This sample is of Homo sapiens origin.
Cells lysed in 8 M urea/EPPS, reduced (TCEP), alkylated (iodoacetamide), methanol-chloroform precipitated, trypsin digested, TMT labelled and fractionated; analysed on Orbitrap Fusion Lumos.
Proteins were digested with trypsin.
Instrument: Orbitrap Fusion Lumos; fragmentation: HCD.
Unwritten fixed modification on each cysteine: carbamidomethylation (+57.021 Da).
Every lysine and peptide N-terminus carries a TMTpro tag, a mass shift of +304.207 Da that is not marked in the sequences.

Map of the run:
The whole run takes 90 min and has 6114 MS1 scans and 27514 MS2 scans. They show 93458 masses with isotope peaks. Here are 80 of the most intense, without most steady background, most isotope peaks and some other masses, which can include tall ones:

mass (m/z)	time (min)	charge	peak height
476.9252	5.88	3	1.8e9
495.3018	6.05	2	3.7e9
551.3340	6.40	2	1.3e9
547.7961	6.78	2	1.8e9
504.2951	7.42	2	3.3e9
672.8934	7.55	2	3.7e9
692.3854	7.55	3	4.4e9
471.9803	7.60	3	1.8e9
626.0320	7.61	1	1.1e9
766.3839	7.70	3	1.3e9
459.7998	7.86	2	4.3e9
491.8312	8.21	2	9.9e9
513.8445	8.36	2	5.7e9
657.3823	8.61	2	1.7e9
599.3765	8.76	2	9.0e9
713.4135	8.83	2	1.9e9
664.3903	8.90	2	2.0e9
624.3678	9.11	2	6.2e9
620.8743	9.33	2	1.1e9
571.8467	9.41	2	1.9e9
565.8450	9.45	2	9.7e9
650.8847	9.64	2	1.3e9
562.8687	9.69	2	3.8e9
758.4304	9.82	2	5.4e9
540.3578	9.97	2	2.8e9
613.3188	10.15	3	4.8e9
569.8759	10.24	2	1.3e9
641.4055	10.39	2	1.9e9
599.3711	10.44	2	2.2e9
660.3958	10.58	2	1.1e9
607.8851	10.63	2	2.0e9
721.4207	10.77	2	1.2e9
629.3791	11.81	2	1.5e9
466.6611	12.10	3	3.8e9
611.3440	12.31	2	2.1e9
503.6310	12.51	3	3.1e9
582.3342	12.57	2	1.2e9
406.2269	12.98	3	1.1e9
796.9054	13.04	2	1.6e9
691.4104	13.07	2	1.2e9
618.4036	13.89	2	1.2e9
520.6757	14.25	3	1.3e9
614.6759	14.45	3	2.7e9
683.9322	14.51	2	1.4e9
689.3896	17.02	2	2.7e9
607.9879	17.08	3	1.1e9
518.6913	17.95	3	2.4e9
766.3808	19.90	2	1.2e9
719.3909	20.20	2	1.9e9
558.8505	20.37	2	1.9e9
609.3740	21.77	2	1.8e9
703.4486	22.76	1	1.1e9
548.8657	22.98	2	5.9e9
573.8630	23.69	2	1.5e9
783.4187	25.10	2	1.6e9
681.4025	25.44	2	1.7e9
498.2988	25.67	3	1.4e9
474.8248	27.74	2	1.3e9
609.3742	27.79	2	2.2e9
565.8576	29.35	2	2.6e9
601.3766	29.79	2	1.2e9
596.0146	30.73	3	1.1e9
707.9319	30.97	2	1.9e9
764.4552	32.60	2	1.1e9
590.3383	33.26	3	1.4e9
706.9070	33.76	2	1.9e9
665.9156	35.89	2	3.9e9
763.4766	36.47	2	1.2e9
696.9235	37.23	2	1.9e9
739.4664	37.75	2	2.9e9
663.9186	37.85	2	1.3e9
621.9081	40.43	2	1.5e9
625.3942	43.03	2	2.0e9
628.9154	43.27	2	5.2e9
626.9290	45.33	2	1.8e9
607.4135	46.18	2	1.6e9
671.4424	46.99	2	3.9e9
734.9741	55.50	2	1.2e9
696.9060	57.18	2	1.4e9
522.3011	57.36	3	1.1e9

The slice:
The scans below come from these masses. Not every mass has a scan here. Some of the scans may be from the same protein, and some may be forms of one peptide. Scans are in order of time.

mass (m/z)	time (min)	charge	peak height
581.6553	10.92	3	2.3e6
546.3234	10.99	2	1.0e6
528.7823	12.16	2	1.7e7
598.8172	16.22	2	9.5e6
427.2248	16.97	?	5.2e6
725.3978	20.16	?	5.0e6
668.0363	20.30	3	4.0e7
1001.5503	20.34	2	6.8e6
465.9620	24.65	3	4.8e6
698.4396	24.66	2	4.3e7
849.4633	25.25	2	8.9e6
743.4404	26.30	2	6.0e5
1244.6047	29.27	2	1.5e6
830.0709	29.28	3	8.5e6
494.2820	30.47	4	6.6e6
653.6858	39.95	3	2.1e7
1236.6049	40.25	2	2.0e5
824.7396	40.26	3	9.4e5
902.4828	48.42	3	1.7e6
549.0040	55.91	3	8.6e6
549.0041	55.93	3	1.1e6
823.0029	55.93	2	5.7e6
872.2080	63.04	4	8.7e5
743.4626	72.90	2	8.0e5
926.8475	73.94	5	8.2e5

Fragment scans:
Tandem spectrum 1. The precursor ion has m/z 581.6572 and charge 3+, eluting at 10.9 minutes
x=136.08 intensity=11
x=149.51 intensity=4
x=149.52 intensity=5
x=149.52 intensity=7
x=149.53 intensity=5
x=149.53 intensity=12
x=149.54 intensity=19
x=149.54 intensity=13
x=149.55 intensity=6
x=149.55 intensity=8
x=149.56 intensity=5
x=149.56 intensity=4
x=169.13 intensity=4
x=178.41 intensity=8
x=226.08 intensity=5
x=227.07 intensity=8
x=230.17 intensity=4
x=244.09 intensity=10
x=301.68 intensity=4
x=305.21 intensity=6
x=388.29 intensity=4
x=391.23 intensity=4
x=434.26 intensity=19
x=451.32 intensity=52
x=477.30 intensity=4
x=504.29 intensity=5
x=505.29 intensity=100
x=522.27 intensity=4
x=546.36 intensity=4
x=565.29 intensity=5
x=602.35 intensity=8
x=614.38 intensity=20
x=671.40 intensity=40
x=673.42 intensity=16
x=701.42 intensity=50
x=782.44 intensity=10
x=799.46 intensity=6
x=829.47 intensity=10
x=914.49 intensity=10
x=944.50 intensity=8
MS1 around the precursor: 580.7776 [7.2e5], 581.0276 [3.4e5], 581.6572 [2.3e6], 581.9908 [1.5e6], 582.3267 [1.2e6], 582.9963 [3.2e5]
Top hit: EAPVQDQGYK 0.99
From: Zinc finger protein 8 (ZNF8, P17098)
Assignments:
immonium Y: 136.08
internal QD: 244.09
whole tag: 305.21
b1: 434.26
y1: 451.32
a2: 477.30
b2: 505.29
b3: 602.35
y2: 614.38
y3: 671.40
a4: 673.42
b4: 701.42
y4-NH3: 782.44
y4: 799.46
b5: 829.47
y5: 914.49
b6: 944.50

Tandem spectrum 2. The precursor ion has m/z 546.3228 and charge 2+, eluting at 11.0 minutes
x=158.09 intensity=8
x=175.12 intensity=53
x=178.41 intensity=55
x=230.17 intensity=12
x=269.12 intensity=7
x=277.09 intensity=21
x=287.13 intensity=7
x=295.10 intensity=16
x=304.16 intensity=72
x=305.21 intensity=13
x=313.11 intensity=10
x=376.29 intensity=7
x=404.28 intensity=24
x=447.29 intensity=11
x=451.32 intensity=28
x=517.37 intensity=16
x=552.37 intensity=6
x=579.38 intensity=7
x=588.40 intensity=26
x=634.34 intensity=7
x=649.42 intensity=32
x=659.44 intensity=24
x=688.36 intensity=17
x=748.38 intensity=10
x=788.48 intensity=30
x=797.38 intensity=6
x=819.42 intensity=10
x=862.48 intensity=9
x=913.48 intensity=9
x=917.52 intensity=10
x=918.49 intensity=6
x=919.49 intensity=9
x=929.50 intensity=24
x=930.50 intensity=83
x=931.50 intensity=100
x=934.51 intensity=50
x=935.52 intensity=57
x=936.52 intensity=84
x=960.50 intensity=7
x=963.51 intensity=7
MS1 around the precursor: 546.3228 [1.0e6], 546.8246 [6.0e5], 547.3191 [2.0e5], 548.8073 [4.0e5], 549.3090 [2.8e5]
Top hit: VLAAEER 0.99
From: Centriolin (CNTRL, Q7Z7A1)
Assignments:
y1-NH3: 158.09
y1: 175.12
y2-NH3: 287.13
y2: 304.16
whole tag: 305.21
a1: 376.29
b1: 404.28
b2: 517.37
b3: 588.40
b4: 659.44
y6: 688.36
b5: 788.48
b6: 917.52

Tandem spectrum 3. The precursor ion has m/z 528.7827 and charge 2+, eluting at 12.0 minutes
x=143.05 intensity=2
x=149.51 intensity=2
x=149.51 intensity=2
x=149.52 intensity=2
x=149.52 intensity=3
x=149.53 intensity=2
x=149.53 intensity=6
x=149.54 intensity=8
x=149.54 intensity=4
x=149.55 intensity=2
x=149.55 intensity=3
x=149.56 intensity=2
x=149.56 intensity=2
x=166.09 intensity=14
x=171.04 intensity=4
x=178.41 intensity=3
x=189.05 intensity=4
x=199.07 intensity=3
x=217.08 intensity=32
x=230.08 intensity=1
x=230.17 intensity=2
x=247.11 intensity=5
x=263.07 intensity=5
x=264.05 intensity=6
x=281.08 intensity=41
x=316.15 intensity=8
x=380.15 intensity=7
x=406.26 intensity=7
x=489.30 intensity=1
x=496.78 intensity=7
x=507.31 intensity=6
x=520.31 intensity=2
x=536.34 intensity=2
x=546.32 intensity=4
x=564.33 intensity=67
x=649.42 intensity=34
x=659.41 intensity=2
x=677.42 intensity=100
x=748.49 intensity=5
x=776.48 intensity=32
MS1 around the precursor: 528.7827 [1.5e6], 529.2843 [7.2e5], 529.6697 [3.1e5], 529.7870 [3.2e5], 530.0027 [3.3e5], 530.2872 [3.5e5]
Top hit: TTGIVM[Oxidation]D 0.99
From: Actin, cytoplasmic 1 (ACTB, P60709) (or a close relative)
Assignments:
y2-CH4SO: 217.08
internal VM[Oxidation]: 247.11
y2-H2O: 263.07
y2: 281.08
y3-CH4SO: 316.15
y3: 380.15
b1: 406.26
b2-H2O: 489.30
parent-CH4SO++: 496.78
b2: 507.31
a3: 536.34
b3-H2O: 546.32
b3: 564.33
a4: 649.42
b4-H2O: 659.41
b4: 677.42
a5: 748.49
b5: 776.48

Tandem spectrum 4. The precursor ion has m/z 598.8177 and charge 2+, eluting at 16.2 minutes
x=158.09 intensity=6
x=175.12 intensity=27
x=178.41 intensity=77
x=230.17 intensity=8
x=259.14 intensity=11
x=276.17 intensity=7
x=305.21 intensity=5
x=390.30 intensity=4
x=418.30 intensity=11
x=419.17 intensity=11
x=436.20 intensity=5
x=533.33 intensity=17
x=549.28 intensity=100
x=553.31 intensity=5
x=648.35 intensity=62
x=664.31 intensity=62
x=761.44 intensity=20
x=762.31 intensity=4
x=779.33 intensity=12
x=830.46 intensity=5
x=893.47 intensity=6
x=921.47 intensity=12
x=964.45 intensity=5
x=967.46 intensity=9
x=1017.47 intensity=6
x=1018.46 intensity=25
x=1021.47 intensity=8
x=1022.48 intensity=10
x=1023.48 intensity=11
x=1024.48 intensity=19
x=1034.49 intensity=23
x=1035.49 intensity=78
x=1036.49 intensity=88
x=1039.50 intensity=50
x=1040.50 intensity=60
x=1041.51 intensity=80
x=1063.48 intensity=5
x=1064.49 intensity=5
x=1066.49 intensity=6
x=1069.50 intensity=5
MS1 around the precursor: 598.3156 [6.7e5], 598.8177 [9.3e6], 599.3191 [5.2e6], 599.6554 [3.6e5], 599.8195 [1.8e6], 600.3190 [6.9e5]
Top hit: LDDLCTR 0.99
From: Ankyrin repeat domain-containing protein 54 (ANKRD54, Q6NXT1)
Assignments:
y1-NH3: 158.09
y1: 175.12
y2-NH3: 259.14
y2: 276.17
whole tag: 305.21
a1: 390.30
b1: 418.30
y3-NH3: 419.17
y3: 436.20
b2: 533.33
y4: 549.28
b3: 648.35
y5: 664.31
b4: 761.44
y6-NH3: 762.31
y6: 779.33
a5: 893.47
b5: 921.47

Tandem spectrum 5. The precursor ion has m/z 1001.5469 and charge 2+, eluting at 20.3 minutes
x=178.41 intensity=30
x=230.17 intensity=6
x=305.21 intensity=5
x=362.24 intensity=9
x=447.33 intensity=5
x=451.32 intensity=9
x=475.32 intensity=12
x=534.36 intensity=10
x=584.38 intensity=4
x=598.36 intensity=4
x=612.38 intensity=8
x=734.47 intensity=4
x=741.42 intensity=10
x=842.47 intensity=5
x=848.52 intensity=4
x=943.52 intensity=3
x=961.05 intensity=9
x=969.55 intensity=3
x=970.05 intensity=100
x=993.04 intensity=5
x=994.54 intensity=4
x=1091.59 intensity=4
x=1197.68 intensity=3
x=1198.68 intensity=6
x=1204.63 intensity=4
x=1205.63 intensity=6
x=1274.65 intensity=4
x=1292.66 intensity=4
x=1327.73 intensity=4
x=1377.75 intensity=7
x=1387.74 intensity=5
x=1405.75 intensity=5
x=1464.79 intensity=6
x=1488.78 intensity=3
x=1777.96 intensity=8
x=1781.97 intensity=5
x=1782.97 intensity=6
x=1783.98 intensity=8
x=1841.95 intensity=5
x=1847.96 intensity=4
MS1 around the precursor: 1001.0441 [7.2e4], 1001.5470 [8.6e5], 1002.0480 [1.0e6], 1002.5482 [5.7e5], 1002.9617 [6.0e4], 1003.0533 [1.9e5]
Top hit: GIHETTFNSIM[Oxidation]K 0.99
From: Actin, cytoplasmic 1 (ACTB, P60709) (or a close relative)
Assignments:
whole tag: 305.21
b1: 362.24
a2: 447.33
y1: 451.32
b2: 475.32
y2-CH4SO: 534.36
a3: 584.38
y2: 598.36
b3: 612.38
y4-CH4SO: 734.47
b4: 741.42
b5: 842.47
y5-CH4SO: 848.52
b6: 943.52
parent-CH4SO++: 969.55
parent-NH3++: 993.04
y8-CH4SO: 1197.68
b8: 1204.63

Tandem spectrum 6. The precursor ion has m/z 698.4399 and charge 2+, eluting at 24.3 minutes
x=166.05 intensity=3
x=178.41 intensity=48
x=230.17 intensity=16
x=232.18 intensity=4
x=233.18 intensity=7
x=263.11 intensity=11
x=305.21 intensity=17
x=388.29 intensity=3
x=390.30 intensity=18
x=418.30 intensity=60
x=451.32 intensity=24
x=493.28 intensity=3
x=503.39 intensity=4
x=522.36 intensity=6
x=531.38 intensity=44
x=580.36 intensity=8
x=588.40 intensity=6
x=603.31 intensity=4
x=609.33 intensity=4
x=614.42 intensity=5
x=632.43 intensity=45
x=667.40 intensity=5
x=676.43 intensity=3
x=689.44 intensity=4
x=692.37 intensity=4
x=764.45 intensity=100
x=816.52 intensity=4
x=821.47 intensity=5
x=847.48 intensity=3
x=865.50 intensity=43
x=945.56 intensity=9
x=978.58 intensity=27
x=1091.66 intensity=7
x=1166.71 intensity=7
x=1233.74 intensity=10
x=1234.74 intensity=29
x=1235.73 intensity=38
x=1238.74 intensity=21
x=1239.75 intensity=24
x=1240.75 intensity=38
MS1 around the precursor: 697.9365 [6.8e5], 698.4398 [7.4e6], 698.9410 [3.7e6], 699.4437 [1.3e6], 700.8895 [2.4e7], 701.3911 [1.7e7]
Top hit: LITPSEK 0.99
From: Syntaxin-binding protein 1 (STXBP1, P61764)
Assignments:
whole tag: 305.21
a1: 390.30
b1: 418.30
y1: 451.32
a2: 503.39
b2: 531.38
y2: 580.36
b3-H2O: 614.42
b3: 632.43
y3: 667.40
parent-H2O++: 689.44
y4: 764.45
b5: 816.52
y5-H2O: 847.48
y5: 865.50
b6: 945.56
y6: 978.58

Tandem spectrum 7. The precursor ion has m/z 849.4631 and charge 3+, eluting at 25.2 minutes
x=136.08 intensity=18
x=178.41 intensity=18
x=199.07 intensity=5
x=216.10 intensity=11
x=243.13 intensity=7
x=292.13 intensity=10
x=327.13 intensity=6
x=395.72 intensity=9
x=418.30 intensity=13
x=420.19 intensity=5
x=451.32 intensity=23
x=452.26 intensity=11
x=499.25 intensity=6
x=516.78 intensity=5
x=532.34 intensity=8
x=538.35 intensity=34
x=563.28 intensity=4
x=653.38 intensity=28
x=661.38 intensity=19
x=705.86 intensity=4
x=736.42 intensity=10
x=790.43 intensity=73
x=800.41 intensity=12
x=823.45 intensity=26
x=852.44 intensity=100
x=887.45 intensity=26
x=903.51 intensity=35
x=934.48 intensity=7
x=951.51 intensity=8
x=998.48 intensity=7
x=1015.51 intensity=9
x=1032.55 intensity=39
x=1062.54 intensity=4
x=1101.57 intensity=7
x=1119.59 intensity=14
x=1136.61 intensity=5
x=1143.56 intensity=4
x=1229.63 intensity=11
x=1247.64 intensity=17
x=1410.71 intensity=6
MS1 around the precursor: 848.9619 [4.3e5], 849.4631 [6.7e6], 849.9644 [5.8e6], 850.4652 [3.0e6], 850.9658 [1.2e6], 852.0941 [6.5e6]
Top hit: not identified

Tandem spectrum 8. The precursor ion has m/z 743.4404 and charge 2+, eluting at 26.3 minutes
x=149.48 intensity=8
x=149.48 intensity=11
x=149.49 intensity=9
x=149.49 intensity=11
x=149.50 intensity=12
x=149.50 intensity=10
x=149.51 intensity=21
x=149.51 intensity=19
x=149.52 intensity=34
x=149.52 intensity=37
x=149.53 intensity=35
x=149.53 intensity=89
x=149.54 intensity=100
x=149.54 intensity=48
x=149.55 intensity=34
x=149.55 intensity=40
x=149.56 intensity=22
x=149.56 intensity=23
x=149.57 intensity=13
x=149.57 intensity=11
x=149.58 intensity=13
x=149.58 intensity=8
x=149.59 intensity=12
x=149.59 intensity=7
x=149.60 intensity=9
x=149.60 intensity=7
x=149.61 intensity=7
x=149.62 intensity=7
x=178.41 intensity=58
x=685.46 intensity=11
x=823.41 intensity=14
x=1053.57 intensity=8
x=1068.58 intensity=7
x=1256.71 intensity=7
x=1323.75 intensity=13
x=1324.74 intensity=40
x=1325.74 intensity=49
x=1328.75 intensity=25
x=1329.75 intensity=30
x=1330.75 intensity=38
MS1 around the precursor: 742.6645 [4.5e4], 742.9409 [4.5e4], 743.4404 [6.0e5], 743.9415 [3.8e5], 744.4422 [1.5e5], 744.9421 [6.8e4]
Top hit: IMHDVIK plus a sodium ion in place of a proton (+21.982 Da), site not determined 0.35
From: Syntaxin-binding protein 1 (STXBP1, P61764), if the peptide is right
Assignments:
b4: 823.41
y6: 1068.58

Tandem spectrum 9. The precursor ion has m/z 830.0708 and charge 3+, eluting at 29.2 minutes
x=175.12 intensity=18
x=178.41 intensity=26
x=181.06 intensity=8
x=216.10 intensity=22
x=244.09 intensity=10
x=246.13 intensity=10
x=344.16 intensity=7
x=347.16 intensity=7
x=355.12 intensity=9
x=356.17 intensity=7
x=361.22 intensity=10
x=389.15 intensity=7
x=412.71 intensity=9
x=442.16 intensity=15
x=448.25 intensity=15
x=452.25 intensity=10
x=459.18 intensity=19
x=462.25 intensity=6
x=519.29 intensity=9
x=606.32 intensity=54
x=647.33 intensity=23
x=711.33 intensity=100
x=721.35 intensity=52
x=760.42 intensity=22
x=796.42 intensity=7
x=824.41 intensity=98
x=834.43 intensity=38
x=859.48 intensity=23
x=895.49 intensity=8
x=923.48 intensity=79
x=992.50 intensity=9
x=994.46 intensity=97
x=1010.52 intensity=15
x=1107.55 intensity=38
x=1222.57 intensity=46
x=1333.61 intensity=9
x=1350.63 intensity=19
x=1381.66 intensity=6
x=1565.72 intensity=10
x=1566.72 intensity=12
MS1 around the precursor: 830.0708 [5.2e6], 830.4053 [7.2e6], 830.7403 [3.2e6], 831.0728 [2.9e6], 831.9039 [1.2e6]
Top hit: M[Oxidation]GSDLVSQQDICIDSASSVR 0.99
From: Caspase activity and apoptosis inhibitor 1 (CAAP1, Q9H8G2)
Assignments:
y1: 175.12
internal SQ: 216.10
internal QD: 244.09
internal SQQ: 344.16
y3: 361.22
internal DIC: 389.15
y4: 448.25
b1: 452.25
internal SQQD: 459.18
y5: 519.29
y6: 606.32
b4-CH4SO: 647.33
b4: 711.33
y7: 721.35
b5-CH4SO: 760.42
a5: 796.42
b5: 824.41
y8: 834.43
b6-CH4SO: 859.48
a6: 895.49
b6: 923.48
b7-H2O: 992.50
y9: 994.46
b7: 1010.52
y10: 1107.55
y11: 1222.57
y12-NH3: 1333.61
y12: 1350.63
b10: 1381.66
y14: 1565.72
y14 isotope: 1566.72

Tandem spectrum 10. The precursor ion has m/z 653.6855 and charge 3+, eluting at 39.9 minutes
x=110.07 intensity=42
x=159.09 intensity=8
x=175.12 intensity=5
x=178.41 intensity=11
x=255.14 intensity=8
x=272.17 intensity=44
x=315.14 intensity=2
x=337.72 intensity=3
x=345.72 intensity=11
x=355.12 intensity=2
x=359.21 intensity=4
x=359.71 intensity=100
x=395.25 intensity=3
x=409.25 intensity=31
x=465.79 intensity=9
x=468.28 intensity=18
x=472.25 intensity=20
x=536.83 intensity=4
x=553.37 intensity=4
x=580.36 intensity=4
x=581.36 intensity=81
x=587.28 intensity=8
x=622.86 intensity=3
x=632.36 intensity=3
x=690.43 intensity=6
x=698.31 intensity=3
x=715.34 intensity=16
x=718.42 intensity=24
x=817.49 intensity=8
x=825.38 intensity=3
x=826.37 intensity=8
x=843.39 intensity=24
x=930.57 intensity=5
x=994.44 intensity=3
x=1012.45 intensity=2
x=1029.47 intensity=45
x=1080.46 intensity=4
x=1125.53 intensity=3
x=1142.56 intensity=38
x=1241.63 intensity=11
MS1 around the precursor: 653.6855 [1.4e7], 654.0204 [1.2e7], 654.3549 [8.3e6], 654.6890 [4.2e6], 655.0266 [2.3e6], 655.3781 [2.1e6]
Top hit: YLHVLWQQDAEPR 0.99
From: Ankyrin repeat domain-containing protein 54 (ANKRD54, Q6NXT1)
Assignments:
immonium H: 110.07
immonium W: 159.09
y1: 175.12
y2-NH3: 255.14
y2: 272.17
internal WQ: 315.14
b3++: 359.71
b4++: 409.25
b5++: 465.79
b1: 468.28
y4: 472.25
a2: 553.37
b2: 581.36
y5: 587.28
b7++: 622.86
a3: 690.43
y6-NH3: 698.31
y6: 715.34
b3: 718.42
b4: 817.49
y7-H2O: 825.38
y7-NH3: 826.37
y7: 843.39
b5: 930.57
y8-NH3: 1012.45
y8: 1029.47
y9-NH3: 1125.53
y9: 1142.56
y10: 1241.63

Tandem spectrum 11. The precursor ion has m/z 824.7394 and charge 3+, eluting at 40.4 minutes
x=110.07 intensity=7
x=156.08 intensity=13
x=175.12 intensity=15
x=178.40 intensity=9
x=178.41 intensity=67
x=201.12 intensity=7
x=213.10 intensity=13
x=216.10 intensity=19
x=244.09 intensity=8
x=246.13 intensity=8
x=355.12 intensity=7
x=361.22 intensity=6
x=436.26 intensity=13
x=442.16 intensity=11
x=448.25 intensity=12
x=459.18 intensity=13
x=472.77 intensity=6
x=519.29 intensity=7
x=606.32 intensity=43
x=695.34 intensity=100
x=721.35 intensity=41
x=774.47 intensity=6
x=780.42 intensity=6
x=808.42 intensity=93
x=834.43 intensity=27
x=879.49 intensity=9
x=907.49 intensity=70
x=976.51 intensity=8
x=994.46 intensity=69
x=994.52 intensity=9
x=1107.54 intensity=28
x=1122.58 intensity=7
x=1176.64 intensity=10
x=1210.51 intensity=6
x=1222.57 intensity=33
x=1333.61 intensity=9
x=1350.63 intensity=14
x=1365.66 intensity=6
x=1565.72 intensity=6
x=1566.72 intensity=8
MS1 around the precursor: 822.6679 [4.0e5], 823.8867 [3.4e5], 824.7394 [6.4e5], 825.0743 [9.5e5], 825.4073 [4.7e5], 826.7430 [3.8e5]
Relative to scan 9, this peptide measures about 15.99 Da lighter. The peaks in common include scan 9's y6, y7, y8, y9, y10, y11, y12 and y14. Shifted by that mass: scan 9's b1 to 436.26, b4 to 695.34, b5 to 808.42, b6 to 907.49, b7 to 994.52.
Top hit: MGSDLVSQQDICIDSASSVR 0.99
From: Caspase activity and apoptosis inhibitor 1 (CAAP1, Q9H8G2)
Assignments:
y1: 175.12
internal SQ: 216.10
internal QD: 244.09
y3: 361.22
b1: 436.26
y4: 448.25
internal SQQD: 459.18
y5: 519.29
y6: 606.32
b4: 695.34
y7: 721.35
a5: 780.42
b5: 808.42
y8: 834.43
a6: 879.49
b6: 907.49
b7-H2O: 976.51
y9: 994.46
b7: 994.52
y10: 1107.54
b8: 1122.58
y11: 1222.57
y12-NH3: 1333.61
y12: 1350.63
b10: 1365.66
y14: 1565.72
y14 isotope: 1566.72

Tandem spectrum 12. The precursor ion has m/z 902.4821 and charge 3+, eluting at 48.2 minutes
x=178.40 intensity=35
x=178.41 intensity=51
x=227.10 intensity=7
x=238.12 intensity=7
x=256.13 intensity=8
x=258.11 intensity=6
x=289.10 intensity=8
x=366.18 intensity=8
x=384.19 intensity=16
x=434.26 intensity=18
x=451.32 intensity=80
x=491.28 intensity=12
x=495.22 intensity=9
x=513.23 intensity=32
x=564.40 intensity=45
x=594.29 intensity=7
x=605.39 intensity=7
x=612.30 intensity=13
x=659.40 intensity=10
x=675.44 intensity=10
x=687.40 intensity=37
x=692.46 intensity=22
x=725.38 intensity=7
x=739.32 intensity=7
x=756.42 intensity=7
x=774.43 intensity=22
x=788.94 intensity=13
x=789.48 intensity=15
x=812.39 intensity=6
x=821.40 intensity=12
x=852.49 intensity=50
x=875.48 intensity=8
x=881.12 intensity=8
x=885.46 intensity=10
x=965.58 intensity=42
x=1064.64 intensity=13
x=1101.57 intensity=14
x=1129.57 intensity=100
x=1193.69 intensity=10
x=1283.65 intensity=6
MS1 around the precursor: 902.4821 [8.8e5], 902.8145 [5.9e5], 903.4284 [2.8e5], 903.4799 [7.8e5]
Top hit: EGPVSEPEPGTQEVLCQLK 0.99
From: Pleckstrin homology domain-containing family M member 2 (PLEKHM2, Q8IWE5)
Assignments:
internal EP: 227.10
internal PGT-H2O: 238.12
internal PGT: 256.13
internal QE: 258.11
internal CQ: 289.10
internal PGTQ: 384.19
b1: 434.26
y1: 451.32
b2: 491.28
internal PGTQE: 513.23
y2: 564.40
internal PGTQEV: 612.30
a4: 659.40
y3-NH3: 675.44
b4: 687.40
y3: 692.46
b5-H2O: 756.42
b5: 774.43
y11++: 788.94
y4: 852.49
b6-H2O: 885.46
y5: 965.58
y6: 1064.64
a8: 1101.57
b8: 1129.57
y7: 1193.69
b10: 1283.65

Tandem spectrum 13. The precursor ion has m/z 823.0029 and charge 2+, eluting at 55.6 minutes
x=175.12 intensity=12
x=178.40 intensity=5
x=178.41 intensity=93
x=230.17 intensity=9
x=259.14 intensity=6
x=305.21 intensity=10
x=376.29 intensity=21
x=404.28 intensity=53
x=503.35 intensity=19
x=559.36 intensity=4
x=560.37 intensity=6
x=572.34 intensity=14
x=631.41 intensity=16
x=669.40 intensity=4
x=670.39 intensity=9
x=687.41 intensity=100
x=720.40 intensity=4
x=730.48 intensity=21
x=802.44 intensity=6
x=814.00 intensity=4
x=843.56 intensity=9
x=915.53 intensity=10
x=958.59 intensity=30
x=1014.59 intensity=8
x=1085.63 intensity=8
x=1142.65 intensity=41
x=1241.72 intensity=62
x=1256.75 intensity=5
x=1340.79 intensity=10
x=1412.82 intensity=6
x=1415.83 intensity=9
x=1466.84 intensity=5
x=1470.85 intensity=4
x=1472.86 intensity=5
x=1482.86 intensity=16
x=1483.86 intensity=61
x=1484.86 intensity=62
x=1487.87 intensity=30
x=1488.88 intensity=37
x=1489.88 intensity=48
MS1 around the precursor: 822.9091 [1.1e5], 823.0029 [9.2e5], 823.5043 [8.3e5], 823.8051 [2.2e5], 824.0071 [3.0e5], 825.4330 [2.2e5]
Top hit: VVGAVIDQGLITR 0.99
From: Uncharacterized protein C11orf98 (C11orf98, E9PRG8)
Assignments:
y1: 175.12
y2-NH3: 259.14
whole tag: 305.21
a1: 376.29
b1: 404.28
b2: 503.35
y5: 559.36
b3: 560.37
b4: 631.41
y6-H2O: 669.40
y6-NH3: 670.39
y6: 687.41
b5: 730.48
y7: 802.44
parent-H2O++: 814.00
b6: 843.56
y8: 915.53
b7: 958.59
y9: 1014.59
y10: 1085.63
y11: 1142.65
y12: 1241.72
b10: 1256.75

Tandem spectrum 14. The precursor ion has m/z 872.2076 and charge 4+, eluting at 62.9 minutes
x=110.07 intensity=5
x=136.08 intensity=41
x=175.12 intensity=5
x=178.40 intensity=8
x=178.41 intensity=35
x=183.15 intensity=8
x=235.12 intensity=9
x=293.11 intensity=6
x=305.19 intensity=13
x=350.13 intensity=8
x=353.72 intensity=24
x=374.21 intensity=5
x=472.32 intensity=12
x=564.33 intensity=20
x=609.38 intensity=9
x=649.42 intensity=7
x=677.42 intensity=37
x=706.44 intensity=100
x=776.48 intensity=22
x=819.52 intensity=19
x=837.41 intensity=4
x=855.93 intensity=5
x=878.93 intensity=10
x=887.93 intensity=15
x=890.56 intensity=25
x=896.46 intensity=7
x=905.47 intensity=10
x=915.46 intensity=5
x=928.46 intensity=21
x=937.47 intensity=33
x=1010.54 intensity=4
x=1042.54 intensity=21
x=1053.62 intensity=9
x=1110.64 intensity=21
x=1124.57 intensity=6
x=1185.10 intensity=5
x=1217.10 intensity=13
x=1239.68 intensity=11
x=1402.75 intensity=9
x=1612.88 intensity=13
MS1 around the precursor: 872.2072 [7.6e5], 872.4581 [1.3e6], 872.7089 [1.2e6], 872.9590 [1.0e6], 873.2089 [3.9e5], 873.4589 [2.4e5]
Top hit: TTGIVM[Oxidation]DSGDGVT[Dehydrated]HTVPIYEGYALPHAILR 0.30; or TTGIVM[Oxidation]DS[Dehydrated]GDGVTHTVPIYEGYALPHAILR 0.15; or TTGIVM[Oxidation]D[Dehydrated]SGDGVTHTVPIYEGYALPHAILR 0.15; or TTGIVM[Oxidation]DSGD[Dehydrated]GVTHTVPIYEGYALPHAILR 0.15
From: Actin, cytoplasmic 1 (ACTB, P60709) (or a close relative), if the peptide is right
Assignments (best match):
immonium H: 110.07
immonium Y: 136.08
y1: 175.12
internal PH: 235.12
internal YE: 293.11
y5++: 305.19
internal YEG: 350.13
y6++: 353.72
internal PIY: 374.21
y4: 472.32
b3: 564.33
y5: 609.38
a4: 649.42
b4: 677.42
y6: 706.44
b5: 776.48
y7: 819.52
b14++: 837.41
b15-H2O++: 878.93
b15++: 887.93
y8: 890.56
b16-H2O++: 928.46
b16++: 937.47
b18++: 1042.54
y9: 1053.62
y10: 1110.64
b21++: 1217.10
y11: 1239.68
y12: 1402.75
y14: 1612.88

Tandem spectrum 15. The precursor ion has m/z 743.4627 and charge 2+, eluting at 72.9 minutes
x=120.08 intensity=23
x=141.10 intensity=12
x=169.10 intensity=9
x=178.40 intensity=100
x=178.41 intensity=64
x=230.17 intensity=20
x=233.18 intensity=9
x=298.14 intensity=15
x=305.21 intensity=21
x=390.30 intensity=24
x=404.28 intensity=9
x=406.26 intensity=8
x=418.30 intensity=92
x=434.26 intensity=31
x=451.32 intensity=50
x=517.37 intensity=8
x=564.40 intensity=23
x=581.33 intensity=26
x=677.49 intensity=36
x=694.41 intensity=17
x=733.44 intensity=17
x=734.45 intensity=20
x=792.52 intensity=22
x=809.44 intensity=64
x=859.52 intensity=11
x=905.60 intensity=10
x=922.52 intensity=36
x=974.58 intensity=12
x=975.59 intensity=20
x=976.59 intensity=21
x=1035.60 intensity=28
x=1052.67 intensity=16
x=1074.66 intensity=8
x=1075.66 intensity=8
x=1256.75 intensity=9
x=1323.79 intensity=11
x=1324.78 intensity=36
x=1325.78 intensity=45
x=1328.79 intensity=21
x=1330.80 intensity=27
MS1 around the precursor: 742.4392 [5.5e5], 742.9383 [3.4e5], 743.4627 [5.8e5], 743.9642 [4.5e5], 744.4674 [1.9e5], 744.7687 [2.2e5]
Top hit: EFIDLLK 0.99
From: Homeodomain-interacting protein kinase 2 (HIPK2, Q9H2X6)
Assignments:
immonium F: 120.08
whole tag: 305.21
a1: 406.26
b1: 434.26
y1: 451.32
y2: 564.40
b2: 581.33
y3: 677.49
b3: 694.41
y4: 792.52
b4: 809.44
y5: 905.60
b5: 922.52
b6: 1035.60
y6: 1052.67

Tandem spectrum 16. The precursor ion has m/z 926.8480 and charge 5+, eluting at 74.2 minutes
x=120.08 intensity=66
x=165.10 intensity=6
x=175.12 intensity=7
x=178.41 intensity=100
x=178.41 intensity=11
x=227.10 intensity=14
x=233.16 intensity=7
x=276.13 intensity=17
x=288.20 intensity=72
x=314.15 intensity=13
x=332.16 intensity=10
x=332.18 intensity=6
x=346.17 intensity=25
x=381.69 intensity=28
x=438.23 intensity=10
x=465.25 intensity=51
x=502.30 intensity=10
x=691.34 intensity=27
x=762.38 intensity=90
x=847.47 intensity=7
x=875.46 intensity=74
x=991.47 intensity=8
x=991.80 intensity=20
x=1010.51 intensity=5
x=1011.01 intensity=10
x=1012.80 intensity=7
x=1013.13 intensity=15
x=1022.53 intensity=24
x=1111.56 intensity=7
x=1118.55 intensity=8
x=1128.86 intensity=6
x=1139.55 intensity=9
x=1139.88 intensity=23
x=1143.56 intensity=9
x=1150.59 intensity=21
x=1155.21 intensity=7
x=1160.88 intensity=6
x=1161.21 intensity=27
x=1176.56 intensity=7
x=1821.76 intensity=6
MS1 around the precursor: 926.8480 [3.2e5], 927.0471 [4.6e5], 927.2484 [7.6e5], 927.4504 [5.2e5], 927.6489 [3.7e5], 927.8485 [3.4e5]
Top hit: CPEALFQPSFLGM[Oxidation]ESCGIHETTFNSIM[Oxidation]KCDVDIR 0.90
From: Actin, cytoplasmic 1 (ACTB, P60709) (or a close relative)
Assignments:
immonium F: 120.08
y1: 175.12
internal PE: 227.10
internal FQ: 276.13
y2: 288.20
internal PSF-H2O: 314.15
internal PSF: 332.16
b1: 465.25
y4: 502.30
b3: 691.34
b4: 762.38
a5: 847.47
b5: 875.46
y14++: 1010.51
y14++ isotope: 1011.01
y23+++: 1012.80
y23+++ isotope: 1013.13
b6: 1022.53
y16-CH4SO++: 1111.56
y16++: 1143.56
b7: 1150.59
y27+++: 1160.88

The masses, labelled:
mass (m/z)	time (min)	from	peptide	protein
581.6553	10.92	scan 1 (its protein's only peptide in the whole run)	EAPVQDQGYK	ZNF8 (rests on one peptide)
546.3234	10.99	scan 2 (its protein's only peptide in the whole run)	VLAAEER	CNTRL (rests on one peptide)
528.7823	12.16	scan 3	TTGIVM[Oxidation]D	ACTB (or a close relative)
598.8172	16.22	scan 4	LDDLCTR	ANKRD54
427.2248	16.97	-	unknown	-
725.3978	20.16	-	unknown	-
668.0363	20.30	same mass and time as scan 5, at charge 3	GIHETTFNSIM[Oxidation]K	ACTB (or a close relative)
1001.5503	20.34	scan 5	GIHETTFNSIM[Oxidation]K	ACTB (or a close relative)
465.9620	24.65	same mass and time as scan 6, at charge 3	LITPSEK	STXBP1
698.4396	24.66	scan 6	LITPSEK	STXBP1
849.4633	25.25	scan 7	unknown	-
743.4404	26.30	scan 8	IMHDVIK + a sodium ion in place of a proton (+21.982 Da) (site open) (only a guess)	STXBP1, if the peptide is right
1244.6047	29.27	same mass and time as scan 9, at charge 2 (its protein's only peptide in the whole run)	M[Oxidation]GSDLVSQQDICIDSASSVR	CAAP1 (rests on one peptide)
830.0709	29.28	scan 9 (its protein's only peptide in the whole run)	M[Oxidation]GSDLVSQQDICIDSASSVR	CAAP1 (rests on one peptide)
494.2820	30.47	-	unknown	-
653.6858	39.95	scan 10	YLHVLWQQDAEPR	ANKRD54
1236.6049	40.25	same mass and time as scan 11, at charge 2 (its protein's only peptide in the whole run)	MGSDLVSQQDICIDSASSVR	CAAP1 (rests on one peptide)
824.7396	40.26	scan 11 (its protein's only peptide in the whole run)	MGSDLVSQQDICIDSASSVR	CAAP1 (rests on one peptide)
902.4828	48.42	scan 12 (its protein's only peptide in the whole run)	EGPVSEPEPGTQEVLCQLK	PLEKHM2 (rests on one peptide)
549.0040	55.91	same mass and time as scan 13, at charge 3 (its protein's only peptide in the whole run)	VVGAVIDQGLITR	C11orf98 (rests on one peptide)
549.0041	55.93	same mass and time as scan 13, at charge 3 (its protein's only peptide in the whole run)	VVGAVIDQGLITR	C11orf98 (rests on one peptide)
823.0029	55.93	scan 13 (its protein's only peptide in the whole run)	VVGAVIDQGLITR	C11orf98 (rests on one peptide)
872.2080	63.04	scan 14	TTGIVM[Oxidation]DSGDGVT[Dehydrated]HTVPIYEGYALPHAILR (only a guess)	ACTB (or a close relative), if the peptide is right
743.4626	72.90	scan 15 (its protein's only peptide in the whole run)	EFIDLLK	HIPK2 (rests on one peptide)
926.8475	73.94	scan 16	CPEALFQPSFLGM[Oxidation]ESCGIHETTFNSIM[Oxidation]KCDVDIR	ACTB (or a close relative)

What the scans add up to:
- Scans 3, 5 and 16: 3 peptides of Actin, cytoplasmic 1 (ACTB, P60709). These scans cover residues 148-154 and 257-290 of its 375 residues. Each could also come from a close relative. Scan 14 may belong here too.
- Scans 4 and 10: 2 peptides of Ankyrin repeat domain-containing protein 54 (ANKRD54, Q6NXT1). These scans cover residues 67-79 and 261-267 of its 300 residues.